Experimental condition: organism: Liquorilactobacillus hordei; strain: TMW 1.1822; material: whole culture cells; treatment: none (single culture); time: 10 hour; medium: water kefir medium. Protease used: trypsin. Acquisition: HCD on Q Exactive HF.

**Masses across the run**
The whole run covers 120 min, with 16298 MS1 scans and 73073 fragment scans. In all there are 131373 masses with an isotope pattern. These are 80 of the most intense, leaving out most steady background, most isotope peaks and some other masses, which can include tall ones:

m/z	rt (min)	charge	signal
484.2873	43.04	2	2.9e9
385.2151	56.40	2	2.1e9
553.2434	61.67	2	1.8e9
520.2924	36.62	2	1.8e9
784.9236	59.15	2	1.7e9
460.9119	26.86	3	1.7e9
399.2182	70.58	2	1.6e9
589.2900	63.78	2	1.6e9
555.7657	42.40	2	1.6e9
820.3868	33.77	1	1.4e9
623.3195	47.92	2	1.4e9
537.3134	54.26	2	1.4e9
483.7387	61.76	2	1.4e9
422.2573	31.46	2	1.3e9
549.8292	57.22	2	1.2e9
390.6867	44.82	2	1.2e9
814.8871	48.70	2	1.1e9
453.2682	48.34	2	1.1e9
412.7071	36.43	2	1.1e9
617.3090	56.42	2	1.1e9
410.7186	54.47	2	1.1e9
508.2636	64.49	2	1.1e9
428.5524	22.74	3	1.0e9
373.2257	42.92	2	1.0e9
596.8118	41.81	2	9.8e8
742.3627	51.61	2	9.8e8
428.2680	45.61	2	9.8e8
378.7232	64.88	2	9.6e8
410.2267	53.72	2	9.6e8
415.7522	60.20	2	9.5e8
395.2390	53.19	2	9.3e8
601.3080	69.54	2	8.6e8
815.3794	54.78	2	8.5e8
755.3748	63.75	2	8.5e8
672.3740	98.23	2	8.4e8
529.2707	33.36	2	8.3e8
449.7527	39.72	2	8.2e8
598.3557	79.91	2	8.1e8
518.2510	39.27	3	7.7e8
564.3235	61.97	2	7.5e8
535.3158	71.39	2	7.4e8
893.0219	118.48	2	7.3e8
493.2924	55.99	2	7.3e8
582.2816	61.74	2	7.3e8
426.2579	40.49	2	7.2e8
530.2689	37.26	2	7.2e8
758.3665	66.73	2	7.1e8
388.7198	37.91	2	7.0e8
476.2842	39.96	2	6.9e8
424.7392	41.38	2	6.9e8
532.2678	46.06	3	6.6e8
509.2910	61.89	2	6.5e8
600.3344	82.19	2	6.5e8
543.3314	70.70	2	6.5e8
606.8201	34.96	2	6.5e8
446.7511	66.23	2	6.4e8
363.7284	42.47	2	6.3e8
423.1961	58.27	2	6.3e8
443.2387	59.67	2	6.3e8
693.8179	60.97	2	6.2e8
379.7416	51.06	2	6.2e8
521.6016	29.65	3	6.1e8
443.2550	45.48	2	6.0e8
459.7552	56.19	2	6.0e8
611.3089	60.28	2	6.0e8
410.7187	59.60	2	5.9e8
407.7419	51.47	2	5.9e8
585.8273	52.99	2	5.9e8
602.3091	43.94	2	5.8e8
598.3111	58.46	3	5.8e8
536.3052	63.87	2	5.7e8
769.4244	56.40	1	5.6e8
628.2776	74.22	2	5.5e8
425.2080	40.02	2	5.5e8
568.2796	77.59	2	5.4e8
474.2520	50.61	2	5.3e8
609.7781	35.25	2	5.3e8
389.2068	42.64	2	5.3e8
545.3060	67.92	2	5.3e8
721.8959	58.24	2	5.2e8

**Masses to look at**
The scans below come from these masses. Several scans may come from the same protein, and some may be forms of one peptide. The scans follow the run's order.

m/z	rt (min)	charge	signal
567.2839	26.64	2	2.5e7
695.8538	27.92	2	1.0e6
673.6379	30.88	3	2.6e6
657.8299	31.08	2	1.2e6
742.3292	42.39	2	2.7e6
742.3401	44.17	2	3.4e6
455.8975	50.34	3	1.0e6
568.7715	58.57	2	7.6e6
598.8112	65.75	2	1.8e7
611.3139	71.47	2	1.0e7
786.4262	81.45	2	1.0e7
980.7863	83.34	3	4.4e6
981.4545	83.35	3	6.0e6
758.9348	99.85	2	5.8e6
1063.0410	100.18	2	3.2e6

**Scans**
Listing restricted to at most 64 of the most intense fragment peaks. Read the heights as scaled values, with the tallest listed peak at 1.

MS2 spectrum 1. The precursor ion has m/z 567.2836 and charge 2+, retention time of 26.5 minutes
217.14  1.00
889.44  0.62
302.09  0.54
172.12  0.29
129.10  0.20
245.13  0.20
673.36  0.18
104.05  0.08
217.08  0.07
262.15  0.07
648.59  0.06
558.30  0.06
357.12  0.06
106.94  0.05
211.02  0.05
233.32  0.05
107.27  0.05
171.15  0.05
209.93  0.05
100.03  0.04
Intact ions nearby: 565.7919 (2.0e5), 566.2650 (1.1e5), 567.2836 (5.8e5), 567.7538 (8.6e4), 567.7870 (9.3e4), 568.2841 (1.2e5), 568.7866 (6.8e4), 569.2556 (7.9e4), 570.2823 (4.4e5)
Ions assigned:
673.36,y(7)+
889.44,y(9)+
245.13,b(2)+
129.10,y(1)-H2O+
217.14,a(2)+
217.08,int SE
104.05,imm(M)
Peptide call: MISEGQQAAAK
ID confidence: uncertain, 60%

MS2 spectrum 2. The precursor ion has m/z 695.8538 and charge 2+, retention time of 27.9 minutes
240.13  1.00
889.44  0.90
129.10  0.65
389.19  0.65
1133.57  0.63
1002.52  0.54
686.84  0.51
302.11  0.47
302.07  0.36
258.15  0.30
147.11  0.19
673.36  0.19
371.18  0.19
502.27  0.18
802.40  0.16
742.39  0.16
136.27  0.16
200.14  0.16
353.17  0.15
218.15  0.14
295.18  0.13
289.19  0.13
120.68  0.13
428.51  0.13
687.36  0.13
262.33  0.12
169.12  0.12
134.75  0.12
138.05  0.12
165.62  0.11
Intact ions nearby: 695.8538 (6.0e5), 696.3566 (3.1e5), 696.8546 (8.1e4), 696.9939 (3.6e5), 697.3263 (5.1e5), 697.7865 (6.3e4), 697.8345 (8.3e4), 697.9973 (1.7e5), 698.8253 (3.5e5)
Ions assigned:
147.11,y(1)+
218.15,y(2)+
289.19,y(3)+
673.36,y(7)+
802.40,y(8)+
889.44,y(9)+
1002.52,y(10)+
1133.57,y(11)+
258.15,b(2)+
389.19,b(3)+
502.27,b(4)+
129.10,y(1)-H2O+
200.14,y(2)-H2O+
240.13,b(2)-H2O+
371.18,b(3)-H2O+
686.84,parent-H2O++
Peptide call: EKMISEGQQAAAK
ID confidence: secure, 99%

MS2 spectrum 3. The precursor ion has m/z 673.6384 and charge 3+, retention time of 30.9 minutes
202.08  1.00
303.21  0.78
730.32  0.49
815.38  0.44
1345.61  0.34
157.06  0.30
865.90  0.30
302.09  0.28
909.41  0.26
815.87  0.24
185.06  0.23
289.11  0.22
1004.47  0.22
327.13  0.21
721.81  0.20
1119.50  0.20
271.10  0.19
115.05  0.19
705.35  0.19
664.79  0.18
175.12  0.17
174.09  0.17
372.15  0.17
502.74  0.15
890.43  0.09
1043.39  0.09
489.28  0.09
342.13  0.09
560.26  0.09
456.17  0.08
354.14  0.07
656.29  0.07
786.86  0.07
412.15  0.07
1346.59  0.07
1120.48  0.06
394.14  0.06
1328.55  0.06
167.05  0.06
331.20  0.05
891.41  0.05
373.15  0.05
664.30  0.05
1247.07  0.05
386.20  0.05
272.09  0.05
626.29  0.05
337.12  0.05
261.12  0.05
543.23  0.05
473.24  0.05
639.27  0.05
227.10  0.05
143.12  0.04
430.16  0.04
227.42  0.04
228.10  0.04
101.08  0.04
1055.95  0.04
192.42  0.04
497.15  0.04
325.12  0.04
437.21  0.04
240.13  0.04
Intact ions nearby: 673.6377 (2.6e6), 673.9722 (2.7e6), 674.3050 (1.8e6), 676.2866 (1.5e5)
Ions assigned:
175.12,y(1)+
303.21,y(2)+
489.28,y(4)+
705.35,y(6)+
890.43,y(8)+
1004.47,y(9)+
502.74,y(9)++
1119.50,y(10)+
560.26,y(10)++
1345.61,y(12)+
730.32,y(13)++
786.86,y(14)++
815.38,y(15)++
865.90,y(16)++
909.41,y(17)++
202.08,b(2)+
289.11,b(3)+
437.21,y(8)-NH3++
1328.55,y(12)-NH3+
664.30,y(12)-H2O++
664.79,y(12)-NH3++
721.81,y(13)-NH3++
185.06,b(2)-NH3+
271.10,b(3)-H2O+
272.09,b(3)-NH3+
372.15,b(4)-H2O+
430.16,b(5)-NH3+
543.23,b(6)-NH3+
656.29,b(7)-H2O+
174.09,a(2)+
261.12,a(3)+
227.10,int PE
342.13,int PED
386.20,int TGLN
456.17,int NPED
Peptide call: SNSTGLNPEDNGQTDADKR
ID confidence: secure, 99%

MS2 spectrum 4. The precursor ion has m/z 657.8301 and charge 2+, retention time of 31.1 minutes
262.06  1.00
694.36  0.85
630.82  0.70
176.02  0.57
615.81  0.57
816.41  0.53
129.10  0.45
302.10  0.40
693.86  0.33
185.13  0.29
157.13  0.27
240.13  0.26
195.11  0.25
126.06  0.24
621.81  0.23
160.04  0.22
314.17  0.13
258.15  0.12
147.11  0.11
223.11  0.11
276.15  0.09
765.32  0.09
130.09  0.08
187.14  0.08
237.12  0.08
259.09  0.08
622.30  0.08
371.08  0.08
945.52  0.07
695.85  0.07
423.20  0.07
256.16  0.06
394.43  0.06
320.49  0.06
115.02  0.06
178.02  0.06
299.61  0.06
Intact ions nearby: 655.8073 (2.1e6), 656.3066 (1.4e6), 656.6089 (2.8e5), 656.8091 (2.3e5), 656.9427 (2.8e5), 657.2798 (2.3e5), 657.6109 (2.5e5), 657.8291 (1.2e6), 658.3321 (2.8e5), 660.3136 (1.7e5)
Ions assigned: no assignments
Peptide call: not identified

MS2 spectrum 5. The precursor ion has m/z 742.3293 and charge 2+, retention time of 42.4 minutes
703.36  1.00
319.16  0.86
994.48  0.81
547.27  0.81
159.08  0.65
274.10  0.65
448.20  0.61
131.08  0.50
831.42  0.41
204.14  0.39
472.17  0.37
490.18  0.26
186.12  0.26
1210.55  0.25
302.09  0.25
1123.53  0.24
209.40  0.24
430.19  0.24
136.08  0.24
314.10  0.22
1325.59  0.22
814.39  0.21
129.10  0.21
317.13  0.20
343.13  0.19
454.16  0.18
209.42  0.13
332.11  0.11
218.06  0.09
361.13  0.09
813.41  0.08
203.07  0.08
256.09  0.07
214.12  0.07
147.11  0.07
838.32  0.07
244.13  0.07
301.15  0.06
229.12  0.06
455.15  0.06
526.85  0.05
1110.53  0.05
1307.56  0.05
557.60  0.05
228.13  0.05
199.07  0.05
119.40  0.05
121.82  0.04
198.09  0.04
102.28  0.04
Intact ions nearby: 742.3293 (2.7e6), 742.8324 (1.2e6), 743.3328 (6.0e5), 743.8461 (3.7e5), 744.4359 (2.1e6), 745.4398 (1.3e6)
Ions assigned:
147.11,y(1)+
204.14,y(2)+
319.16,y(3)+
448.20,y(4)+
547.27,y(5)+
703.36,y(7)+
831.42,y(8)+
994.48,y(9)+
1123.53,y(10)+
1210.55,y(11)+
1325.59,y(12)+
159.08,b(2)+
274.10,b(3)+
361.13,b(4)+
490.18,b(5)+
838.32,b(8)+
129.10,y(1)-H2O+
186.12,y(2)-H2O+
430.19,y(4)-H2O+
813.41,y(8)-H2O+
814.39,y(8)-NH3+
1307.56,y(12)-H2O+
256.09,b(3)-H2O+
343.13,b(4)-H2O+
472.17,b(5)-H2O+
131.08,a(2)+
203.07,int DS
229.12,int VE
314.10,int DSE-H2O
332.11,int DSE
136.08,imm(Y)
Peptide call: SADSEYQGVVEN(+0.98)GK
ID confidence: secure, 99%

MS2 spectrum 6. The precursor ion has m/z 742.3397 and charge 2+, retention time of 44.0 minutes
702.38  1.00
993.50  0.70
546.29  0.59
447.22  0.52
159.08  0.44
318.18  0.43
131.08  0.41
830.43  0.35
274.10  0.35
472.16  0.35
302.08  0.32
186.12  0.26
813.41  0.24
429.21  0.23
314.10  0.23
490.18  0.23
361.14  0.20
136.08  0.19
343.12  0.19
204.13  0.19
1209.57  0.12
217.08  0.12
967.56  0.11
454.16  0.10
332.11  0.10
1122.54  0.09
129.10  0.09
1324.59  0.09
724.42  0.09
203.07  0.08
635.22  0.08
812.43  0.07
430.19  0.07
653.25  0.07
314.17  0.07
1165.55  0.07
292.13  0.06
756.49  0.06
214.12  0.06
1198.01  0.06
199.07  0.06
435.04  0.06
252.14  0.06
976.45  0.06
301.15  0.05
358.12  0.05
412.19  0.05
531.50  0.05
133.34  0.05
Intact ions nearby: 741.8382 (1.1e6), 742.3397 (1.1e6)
Ions assigned:
204.13,y(2)+
318.18,y(3)+
447.22,y(4)+
546.29,y(5)+
702.38,y(7)+
830.43,y(8)+
993.50,y(9)+
1122.54,y(10)+
1209.57,y(11)+
1324.59,y(12)+
159.08,b(2)+
274.10,b(3)+
361.14,b(4)+
490.18,b(5)+
653.25,b(6)+
129.10,y(1)-H2O+
186.12,y(2)-H2O+
301.15,y(3)-NH3+
429.21,y(4)-H2O+
430.19,y(4)-NH3+
812.43,y(8)-H2O+
813.41,y(8)-NH3+
343.12,b(4)-H2O+
472.16,b(5)-H2O+
635.22,b(6)-H2O+
131.08,a(2)+
199.07,int SE-H2O
203.07,int DS
217.08,int SE
292.13,int YQ
314.10,int DSE-H2O
332.11,int DSE
136.08,imm(Y)
Peptide call: SADSEYQGVVENGK with an M+1 precursor
ID confidence: secure, 99%

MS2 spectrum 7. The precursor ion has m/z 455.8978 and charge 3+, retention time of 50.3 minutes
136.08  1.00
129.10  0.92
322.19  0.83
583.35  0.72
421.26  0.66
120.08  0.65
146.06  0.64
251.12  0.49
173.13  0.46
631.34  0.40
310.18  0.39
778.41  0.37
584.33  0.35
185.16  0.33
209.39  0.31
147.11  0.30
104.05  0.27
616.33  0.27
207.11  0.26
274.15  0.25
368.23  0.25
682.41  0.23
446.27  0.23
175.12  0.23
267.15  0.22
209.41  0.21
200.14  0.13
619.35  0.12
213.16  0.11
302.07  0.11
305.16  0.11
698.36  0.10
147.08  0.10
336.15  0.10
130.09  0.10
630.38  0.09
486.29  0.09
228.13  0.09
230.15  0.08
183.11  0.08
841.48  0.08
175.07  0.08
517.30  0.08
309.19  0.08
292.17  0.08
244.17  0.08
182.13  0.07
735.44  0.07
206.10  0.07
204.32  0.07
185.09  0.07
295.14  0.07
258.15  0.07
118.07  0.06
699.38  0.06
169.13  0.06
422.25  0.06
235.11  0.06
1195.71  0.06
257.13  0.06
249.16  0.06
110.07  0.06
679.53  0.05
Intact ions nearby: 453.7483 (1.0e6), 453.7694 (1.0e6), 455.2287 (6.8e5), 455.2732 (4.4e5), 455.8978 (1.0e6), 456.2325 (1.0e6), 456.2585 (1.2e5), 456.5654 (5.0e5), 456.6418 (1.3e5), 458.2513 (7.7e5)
Ions assigned:
175.12,y(1)+
322.19,y(2)+
421.26,y(3)+
584.33,y(4)+
698.36,y(5)+
230.15,b(2)+
305.16,y(2)-NH3+
120.08,imm(F)
136.08,imm(Y)
Peptide call: TKYSTSNYVFR
ID confidence: probable, 90%

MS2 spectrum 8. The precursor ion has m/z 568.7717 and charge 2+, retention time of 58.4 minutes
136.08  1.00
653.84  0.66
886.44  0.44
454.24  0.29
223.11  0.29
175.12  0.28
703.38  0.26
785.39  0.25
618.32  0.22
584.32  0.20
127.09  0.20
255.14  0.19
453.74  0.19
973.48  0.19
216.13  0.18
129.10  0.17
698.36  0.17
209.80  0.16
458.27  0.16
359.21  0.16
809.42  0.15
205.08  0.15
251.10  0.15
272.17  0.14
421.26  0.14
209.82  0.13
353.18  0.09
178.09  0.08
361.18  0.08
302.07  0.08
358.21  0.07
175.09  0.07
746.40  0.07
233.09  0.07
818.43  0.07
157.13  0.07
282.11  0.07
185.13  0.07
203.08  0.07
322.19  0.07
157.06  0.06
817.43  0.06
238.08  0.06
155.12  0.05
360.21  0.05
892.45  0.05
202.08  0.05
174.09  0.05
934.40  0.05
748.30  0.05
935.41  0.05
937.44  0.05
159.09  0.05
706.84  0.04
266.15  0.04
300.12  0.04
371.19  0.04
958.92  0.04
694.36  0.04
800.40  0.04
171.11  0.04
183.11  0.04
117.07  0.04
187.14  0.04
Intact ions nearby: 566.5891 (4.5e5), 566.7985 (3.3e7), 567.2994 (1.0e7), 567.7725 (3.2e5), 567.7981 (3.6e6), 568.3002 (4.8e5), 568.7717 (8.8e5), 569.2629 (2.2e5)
Against scan 7, the neutral mass is about 229.14 Da lighter. Shared peaks include that scan's y(1)+, y(2)+, y(3)+, y(4)+ and y(5)+.
Ions assigned:
175.12,y(1)+
322.19,y(2)+
421.26,y(3)+
584.32,y(4)+
698.36,y(5)+
785.39,y(6)+
886.44,y(7)+
973.48,y(8)+
251.10,b(2)+
233.09,b(2)-H2O+
223.11,a(2)+
136.08,imm(Y)
Peptide call: YSTSNYVFR
ID confidence: secure, 99%

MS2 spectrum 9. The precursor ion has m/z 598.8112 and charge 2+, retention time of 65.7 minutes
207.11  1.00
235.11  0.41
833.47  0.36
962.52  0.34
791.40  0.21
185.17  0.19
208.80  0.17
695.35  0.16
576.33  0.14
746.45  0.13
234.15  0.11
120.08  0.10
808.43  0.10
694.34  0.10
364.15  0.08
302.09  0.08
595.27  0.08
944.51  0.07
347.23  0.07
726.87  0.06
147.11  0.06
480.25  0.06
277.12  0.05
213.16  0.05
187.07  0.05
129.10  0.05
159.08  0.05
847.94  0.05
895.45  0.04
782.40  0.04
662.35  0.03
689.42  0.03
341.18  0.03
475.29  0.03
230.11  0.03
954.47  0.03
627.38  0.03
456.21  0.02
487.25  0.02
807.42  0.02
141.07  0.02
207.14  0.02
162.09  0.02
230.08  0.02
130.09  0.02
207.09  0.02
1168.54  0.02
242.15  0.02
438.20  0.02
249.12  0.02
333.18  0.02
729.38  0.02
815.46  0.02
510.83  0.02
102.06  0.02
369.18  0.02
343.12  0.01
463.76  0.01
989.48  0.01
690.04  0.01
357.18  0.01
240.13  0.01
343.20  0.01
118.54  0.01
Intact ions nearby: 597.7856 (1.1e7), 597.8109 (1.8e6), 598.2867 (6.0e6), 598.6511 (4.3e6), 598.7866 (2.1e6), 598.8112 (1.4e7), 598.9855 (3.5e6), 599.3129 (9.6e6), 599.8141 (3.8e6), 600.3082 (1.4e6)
Ions assigned:
147.11,y(1)+
234.15,y(2)+
347.23,y(3)+
475.29,y(4)+
576.33,y(5)+
689.42,y(6)+
746.45,y(7)+
833.47,y(8)+
962.52,y(9)+
235.11,b(2)+
364.15,b(3)+
129.10,y(1)-H2O+
130.09,y(1)-NH3+
815.46,y(8)-H2O+
944.51,y(9)-H2O+
207.11,a(2)+
230.11,int TQ
249.12,int FE-CO
277.12,int FE
343.20,int LTQ
102.06,imm(E)
120.08,imm(F)
Peptide call: SFESGLTQISK
ID confidence: secure, 99%
Probably mixed in: ADNSLVDFGEK, 2+, precursor 597.79. Ions: b(2)+ 187.07, y(3)+ 333.18, y(4)+ 480.25, y(5)+ 595.27, y(6)+ 694.34, y(7)+ 807.42

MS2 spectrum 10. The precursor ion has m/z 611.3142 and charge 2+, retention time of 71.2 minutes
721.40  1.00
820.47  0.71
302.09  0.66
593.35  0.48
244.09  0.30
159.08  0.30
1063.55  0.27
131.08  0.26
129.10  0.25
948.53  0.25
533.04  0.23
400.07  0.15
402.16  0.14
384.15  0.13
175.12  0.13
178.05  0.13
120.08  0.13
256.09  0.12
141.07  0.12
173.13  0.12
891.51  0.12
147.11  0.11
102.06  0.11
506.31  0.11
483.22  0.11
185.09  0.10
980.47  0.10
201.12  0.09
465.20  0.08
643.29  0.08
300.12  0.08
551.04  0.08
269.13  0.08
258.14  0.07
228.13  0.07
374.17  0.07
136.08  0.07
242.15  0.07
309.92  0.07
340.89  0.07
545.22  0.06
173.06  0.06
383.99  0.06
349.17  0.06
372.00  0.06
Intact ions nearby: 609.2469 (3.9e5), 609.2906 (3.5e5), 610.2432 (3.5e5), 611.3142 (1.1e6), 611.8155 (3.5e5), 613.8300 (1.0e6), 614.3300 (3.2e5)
Ions assigned:
175.12,y(1)+
506.31,y(4)+
593.35,y(5)+
721.40,y(6)+
820.47,y(7)+
891.51,y(8)+
948.53,y(9)+
1063.55,y(10)+
159.08,b(2)+
402.16,b(5)+
141.07,b(2)-H2O+
256.09,b(3)-H2O+
384.15,b(5)-H2O+
483.22,b(6)-H2O+
131.08,a(2)+
374.17,a(5)+
173.06,int DG
228.13,int VQ
244.09,int DGA
120.08,imm(F)
Peptide call: GTDGAVQSFLAR
ID confidence: secure, 99%

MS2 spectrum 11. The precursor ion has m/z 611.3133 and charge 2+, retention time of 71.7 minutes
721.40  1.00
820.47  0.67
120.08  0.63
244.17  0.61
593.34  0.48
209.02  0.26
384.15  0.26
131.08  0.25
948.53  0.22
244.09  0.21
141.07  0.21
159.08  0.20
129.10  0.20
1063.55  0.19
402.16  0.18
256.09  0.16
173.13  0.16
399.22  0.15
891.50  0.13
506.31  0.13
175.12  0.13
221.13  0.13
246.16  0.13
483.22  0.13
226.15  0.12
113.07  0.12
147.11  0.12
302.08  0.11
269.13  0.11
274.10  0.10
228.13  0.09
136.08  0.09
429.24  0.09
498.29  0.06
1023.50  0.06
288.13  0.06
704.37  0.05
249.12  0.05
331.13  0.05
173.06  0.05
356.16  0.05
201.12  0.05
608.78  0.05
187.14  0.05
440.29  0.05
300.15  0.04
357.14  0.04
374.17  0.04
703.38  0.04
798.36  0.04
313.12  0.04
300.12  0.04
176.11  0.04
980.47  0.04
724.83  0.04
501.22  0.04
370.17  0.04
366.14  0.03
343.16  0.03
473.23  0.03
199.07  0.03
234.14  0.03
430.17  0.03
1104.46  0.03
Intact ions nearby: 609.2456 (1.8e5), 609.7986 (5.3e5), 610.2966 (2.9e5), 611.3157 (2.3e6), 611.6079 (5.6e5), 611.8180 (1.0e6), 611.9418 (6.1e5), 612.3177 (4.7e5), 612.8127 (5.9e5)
The same precursor as scan 10 and at about the same time. Shared peaks include that scan's y(1)+, y(4)+, y(5)+, y(6)+, y(7)+, y(8)+, y(9)+ and y(10)+.
Ions assigned:
175.12,y(1)+
246.16,y(2)+
506.31,y(4)+
593.34,y(5)+
721.40,y(6)+
820.47,y(7)+
891.50,y(8)+
948.53,y(9)+
1063.55,y(10)+
159.08,b(2)+
274.10,b(3)+
331.13,b(4)+
402.16,b(5)+
501.22,b(6)+
703.38,y(6)-H2O+
704.37,y(6)-NH3+
141.07,b(2)-H2O+
256.09,b(3)-H2O+
313.12,b(4)-H2O+
384.15,b(5)-H2O+
483.22,b(6)-H2O+
131.08,a(2)+
374.17,a(5)+
473.23,a(6)+
173.06,int DG
228.13,int VQ
244.09,int DGA
343.16,int DGAV
120.08,imm(F)
Peptide call: GTDGAVQSFLAR
ID confidence: secure, 99%

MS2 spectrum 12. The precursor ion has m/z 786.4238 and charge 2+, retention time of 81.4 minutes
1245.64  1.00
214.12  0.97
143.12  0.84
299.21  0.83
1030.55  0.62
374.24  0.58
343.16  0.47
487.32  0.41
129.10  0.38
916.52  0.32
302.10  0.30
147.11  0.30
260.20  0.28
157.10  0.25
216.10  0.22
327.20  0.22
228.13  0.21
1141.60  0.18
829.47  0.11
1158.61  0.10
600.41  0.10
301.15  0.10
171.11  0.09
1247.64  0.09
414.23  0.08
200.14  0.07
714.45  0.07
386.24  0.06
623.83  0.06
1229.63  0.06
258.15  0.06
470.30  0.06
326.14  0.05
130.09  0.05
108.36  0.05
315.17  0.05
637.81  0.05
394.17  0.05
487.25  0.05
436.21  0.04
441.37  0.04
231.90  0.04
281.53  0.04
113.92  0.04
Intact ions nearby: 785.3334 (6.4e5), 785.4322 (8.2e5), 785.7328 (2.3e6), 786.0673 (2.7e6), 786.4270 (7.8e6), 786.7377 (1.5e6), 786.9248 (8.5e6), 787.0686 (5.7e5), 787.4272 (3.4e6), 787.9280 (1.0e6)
Ions assigned:
147.11,y(1)+
260.20,y(2)+
374.24,y(3)+
487.32,y(4)+
600.41,y(5)+
714.45,y(6)+
829.47,y(7)+
916.52,y(8)+
1030.55,y(9)+
1158.61,y(10)+
1245.64,y(11)+
157.10,b(2)+
214.12,b(3)+
327.20,b(4)+
414.23,b(5)+
130.09,y(1)-NH3+
470.30,y(4)-NH3+
129.10,a(2)+
299.21,a(4)+
386.24,a(5)+
143.12,int GI-CO
171.11,int GI
200.14,int NL-CO
216.10,int SQ
228.13,int NL
258.15,int GIS
343.16,int DNL
Peptide call: GVGISQNSDNLLNLK
ID confidence: secure, 99%

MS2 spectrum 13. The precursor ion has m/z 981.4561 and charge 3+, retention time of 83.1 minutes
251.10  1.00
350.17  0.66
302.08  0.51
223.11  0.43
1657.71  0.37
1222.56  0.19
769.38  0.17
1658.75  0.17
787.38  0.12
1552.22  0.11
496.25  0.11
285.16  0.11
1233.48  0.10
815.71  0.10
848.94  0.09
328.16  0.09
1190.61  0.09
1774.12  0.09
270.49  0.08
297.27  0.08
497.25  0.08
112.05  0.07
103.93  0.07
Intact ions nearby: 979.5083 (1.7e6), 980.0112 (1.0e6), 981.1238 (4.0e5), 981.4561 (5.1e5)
Ions assigned:
1657.71,y(14)+
1222.56,y(22)++
251.10,b(2)+
350.17,b(3)+
497.25,b(4)+
223.11,a(2)+
Peptide call: SYVFPETSVSSVPNDNDETSFESFKK with an M+2 precursor
ID confidence: uncertain, 60%

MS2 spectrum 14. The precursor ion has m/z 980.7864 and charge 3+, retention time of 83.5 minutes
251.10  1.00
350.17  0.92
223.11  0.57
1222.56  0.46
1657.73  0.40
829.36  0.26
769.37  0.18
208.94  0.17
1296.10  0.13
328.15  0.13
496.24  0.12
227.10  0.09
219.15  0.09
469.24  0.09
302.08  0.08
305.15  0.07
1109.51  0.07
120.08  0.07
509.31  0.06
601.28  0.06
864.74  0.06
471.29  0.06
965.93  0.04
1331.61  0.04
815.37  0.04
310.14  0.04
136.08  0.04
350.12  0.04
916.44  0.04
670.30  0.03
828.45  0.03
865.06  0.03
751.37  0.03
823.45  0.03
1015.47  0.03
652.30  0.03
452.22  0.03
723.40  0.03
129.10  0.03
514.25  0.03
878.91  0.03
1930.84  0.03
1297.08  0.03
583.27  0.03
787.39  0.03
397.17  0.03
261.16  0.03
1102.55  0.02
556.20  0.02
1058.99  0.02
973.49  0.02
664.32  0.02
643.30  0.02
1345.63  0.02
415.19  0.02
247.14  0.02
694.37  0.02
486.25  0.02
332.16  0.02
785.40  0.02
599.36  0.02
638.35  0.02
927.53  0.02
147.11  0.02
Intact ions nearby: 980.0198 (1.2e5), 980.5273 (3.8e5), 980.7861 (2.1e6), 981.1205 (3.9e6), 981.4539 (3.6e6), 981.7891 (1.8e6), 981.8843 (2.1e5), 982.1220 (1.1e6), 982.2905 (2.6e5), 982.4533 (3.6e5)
Ions assigned:
147.11,y(1)+
509.31,y(4)+
638.35,y(5)+
973.49,y(8)+
1102.55,y(9)+
1331.61,y(11)+
1657.73,y(14)+
829.36,y(14)++
878.91,y(15)++
1930.84,y(17)+
965.93,y(17)++
1015.47,y(18)++
1058.99,y(19)++
1109.51,y(20)++
1222.56,y(22)++
1296.10,y(23)++
1345.63,y(24)++
251.10,b(2)+
350.17,b(3)+
129.10,y(1)-H2O+
332.16,b(3)-H2O+
223.11,a(2)+
219.15,int VF-CO
227.10,int PE
247.14,int VF
310.14,int PET-H2O
328.15,int PET
514.25,int PETSV
556.20,int PNDND
601.28,int PETSVS
120.08,imm(F)
136.08,imm(Y)
Peptide call: SYVFPETSVSSVPNDNDETSFESFKK
ID confidence: secure, 99%

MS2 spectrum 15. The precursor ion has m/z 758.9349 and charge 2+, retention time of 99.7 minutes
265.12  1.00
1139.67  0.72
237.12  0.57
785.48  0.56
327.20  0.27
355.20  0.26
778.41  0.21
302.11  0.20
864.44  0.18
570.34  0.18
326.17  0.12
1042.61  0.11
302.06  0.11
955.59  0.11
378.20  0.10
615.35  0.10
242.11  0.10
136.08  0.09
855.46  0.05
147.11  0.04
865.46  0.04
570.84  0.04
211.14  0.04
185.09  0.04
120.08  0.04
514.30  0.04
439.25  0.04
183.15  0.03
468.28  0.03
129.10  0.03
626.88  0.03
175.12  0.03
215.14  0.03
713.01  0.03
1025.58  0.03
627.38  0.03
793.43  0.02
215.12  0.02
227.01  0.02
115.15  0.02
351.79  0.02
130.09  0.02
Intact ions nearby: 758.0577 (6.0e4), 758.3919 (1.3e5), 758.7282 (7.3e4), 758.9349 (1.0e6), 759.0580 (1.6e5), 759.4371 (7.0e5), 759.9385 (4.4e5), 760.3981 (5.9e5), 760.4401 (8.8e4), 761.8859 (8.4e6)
Ions assigned:
147.11,y(1)+
785.48,y(7)+
955.59,y(9)+
1042.61,y(10)+
1139.67,y(11)+
570.34,y(11)++
626.88,y(12)++
265.12,b(2)+
378.20,b(3)+
129.10,y(1)-H2O+
130.09,y(1)-NH3+
1025.58,y(10)-NH3+
237.12,a(2)+
183.15,int LP-CO
185.09,int PS
211.14,int LP
215.14,int IT
242.11,int PSG
326.17,int PID
355.20,int LPSG
439.25,int IPID
136.08,imm(Y)
Peptide call: TYLPSGIPIDITVK
ID confidence: probable, 90%

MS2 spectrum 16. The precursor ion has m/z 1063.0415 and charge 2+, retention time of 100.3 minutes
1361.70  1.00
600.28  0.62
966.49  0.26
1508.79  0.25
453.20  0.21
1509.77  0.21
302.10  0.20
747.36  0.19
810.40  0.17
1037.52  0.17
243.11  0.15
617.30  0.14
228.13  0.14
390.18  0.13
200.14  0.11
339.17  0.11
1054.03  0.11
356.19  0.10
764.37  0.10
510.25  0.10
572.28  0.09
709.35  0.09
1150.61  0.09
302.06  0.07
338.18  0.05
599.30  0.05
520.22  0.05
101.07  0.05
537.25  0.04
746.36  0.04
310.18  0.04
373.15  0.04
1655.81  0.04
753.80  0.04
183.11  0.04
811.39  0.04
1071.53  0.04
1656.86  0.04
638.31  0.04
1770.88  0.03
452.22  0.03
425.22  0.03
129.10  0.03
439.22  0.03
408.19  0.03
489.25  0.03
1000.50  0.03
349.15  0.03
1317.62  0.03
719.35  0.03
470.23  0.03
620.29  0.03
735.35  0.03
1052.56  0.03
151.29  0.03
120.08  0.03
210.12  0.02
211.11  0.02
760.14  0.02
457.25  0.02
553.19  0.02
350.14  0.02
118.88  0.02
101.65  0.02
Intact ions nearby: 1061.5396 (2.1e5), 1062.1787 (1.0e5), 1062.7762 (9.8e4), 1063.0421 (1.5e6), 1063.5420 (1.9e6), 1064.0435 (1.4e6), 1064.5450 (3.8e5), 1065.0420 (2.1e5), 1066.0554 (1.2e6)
Ions assigned:
310.18,y(2)+
439.22,y(3)+
510.25,y(4)+
638.31,y(5)+
709.35,y(6)+
810.40,y(7)+
966.49,y(9)+
1037.52,y(10)+
1150.61,y(11)+
1361.70,y(13)+
1508.79,y(14)+
228.13,b(2)+
356.19,b(3)+
470.23,b(4)+
617.30,b(5)+
764.37,b(6)+
129.10,y(1)-H2O+
210.12,b(2)-H2O+
211.11,b(2)-NH3+
338.18,b(3)-H2O+
339.17,b(3)-NH3+
452.22,b(4)-H2O+
453.20,b(4)-NH3+
599.30,b(5)-H2O+
600.28,b(5)-NH3+
746.36,b(6)-H2O+
747.36,b(6)-NH3+
1071.53,b(9)-NH3+
101.07,a(1)+
200.14,a(2)+
1054.03,parent-H2O++
243.11,int QN
390.18,int QNF
489.25,int VQNF
537.25,int QNFF
120.08,imm(F)
Peptide call: QVQNFFPNLAGVTAQAEYK
ID confidence: secure, 99%

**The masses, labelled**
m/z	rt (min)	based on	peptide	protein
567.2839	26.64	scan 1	MISEGQQAAAK (uncertain)	CamS family sex pheromone protein (A0A3S6QN81), if the peptide is right
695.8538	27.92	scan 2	EKMISEGQQAAAK	CamS family sex pheromone protein (A0A3S6QN81)
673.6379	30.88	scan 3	SNSTGLNPEDNGQTDADKR	CamS family sex pheromone protein (A0A3S6QN81)
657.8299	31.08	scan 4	no label	-
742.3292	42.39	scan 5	SADSEYQGVVEN(+0.98)GK	CamS family sex pheromone protein (A0A3S6QN81)
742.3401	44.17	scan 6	SADSEYQGVVENGK with an M+1 precursor	CamS family sex pheromone protein (A0A3S6QN81)
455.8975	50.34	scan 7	TKYSTSNYVFR	CamS family sex pheromone protein (A0A3S6QN81)
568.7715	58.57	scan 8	YSTSNYVFR	CamS family sex pheromone protein (A0A3S6QN81)
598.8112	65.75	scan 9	SFESGLTQISK	CamS family sex pheromone protein (A0A3S6QN81)
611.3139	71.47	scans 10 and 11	GTDGAVQSFLAR	CamS family sex pheromone protein (A0A3S6QN81)
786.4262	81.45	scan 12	GVGISQNSDNLLNLK	CamS family sex pheromone protein (A0A3S6QN81)
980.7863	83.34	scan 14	SYVFPETSVSSVPNDNDETSFESFKK	CamS family sex pheromone protein (A0A3S6QN81)
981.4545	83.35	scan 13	SYVFPETSVSSVPNDNDETSFESFKK with an M+2 precursor (uncertain)	CamS family sex pheromone protein (A0A3S6QN81), if the peptide is right
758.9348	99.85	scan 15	TYLPSGIPIDITVK	CamS family sex pheromone protein (A0A3S6QN81)
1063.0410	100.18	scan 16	QVQNFFPNLAGVTAQAEYK	CamS family sex pheromone protein (A0A3S6QN81)

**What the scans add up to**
- Scans 2, 3, 5, 6, 7, 8, 9, 10, 11, 12, 14, 15 and 16: 11 peptides of CamS family sex pheromone protein (BSQ49_01905, A0A3S6QN81, Liquorilactobacillus hordei). These scans cover residues 49-62, 70-106, 126-144, 198-210, 267-311 and 345-370 of its 385 residues. Scans 1 and 13 may belong here too.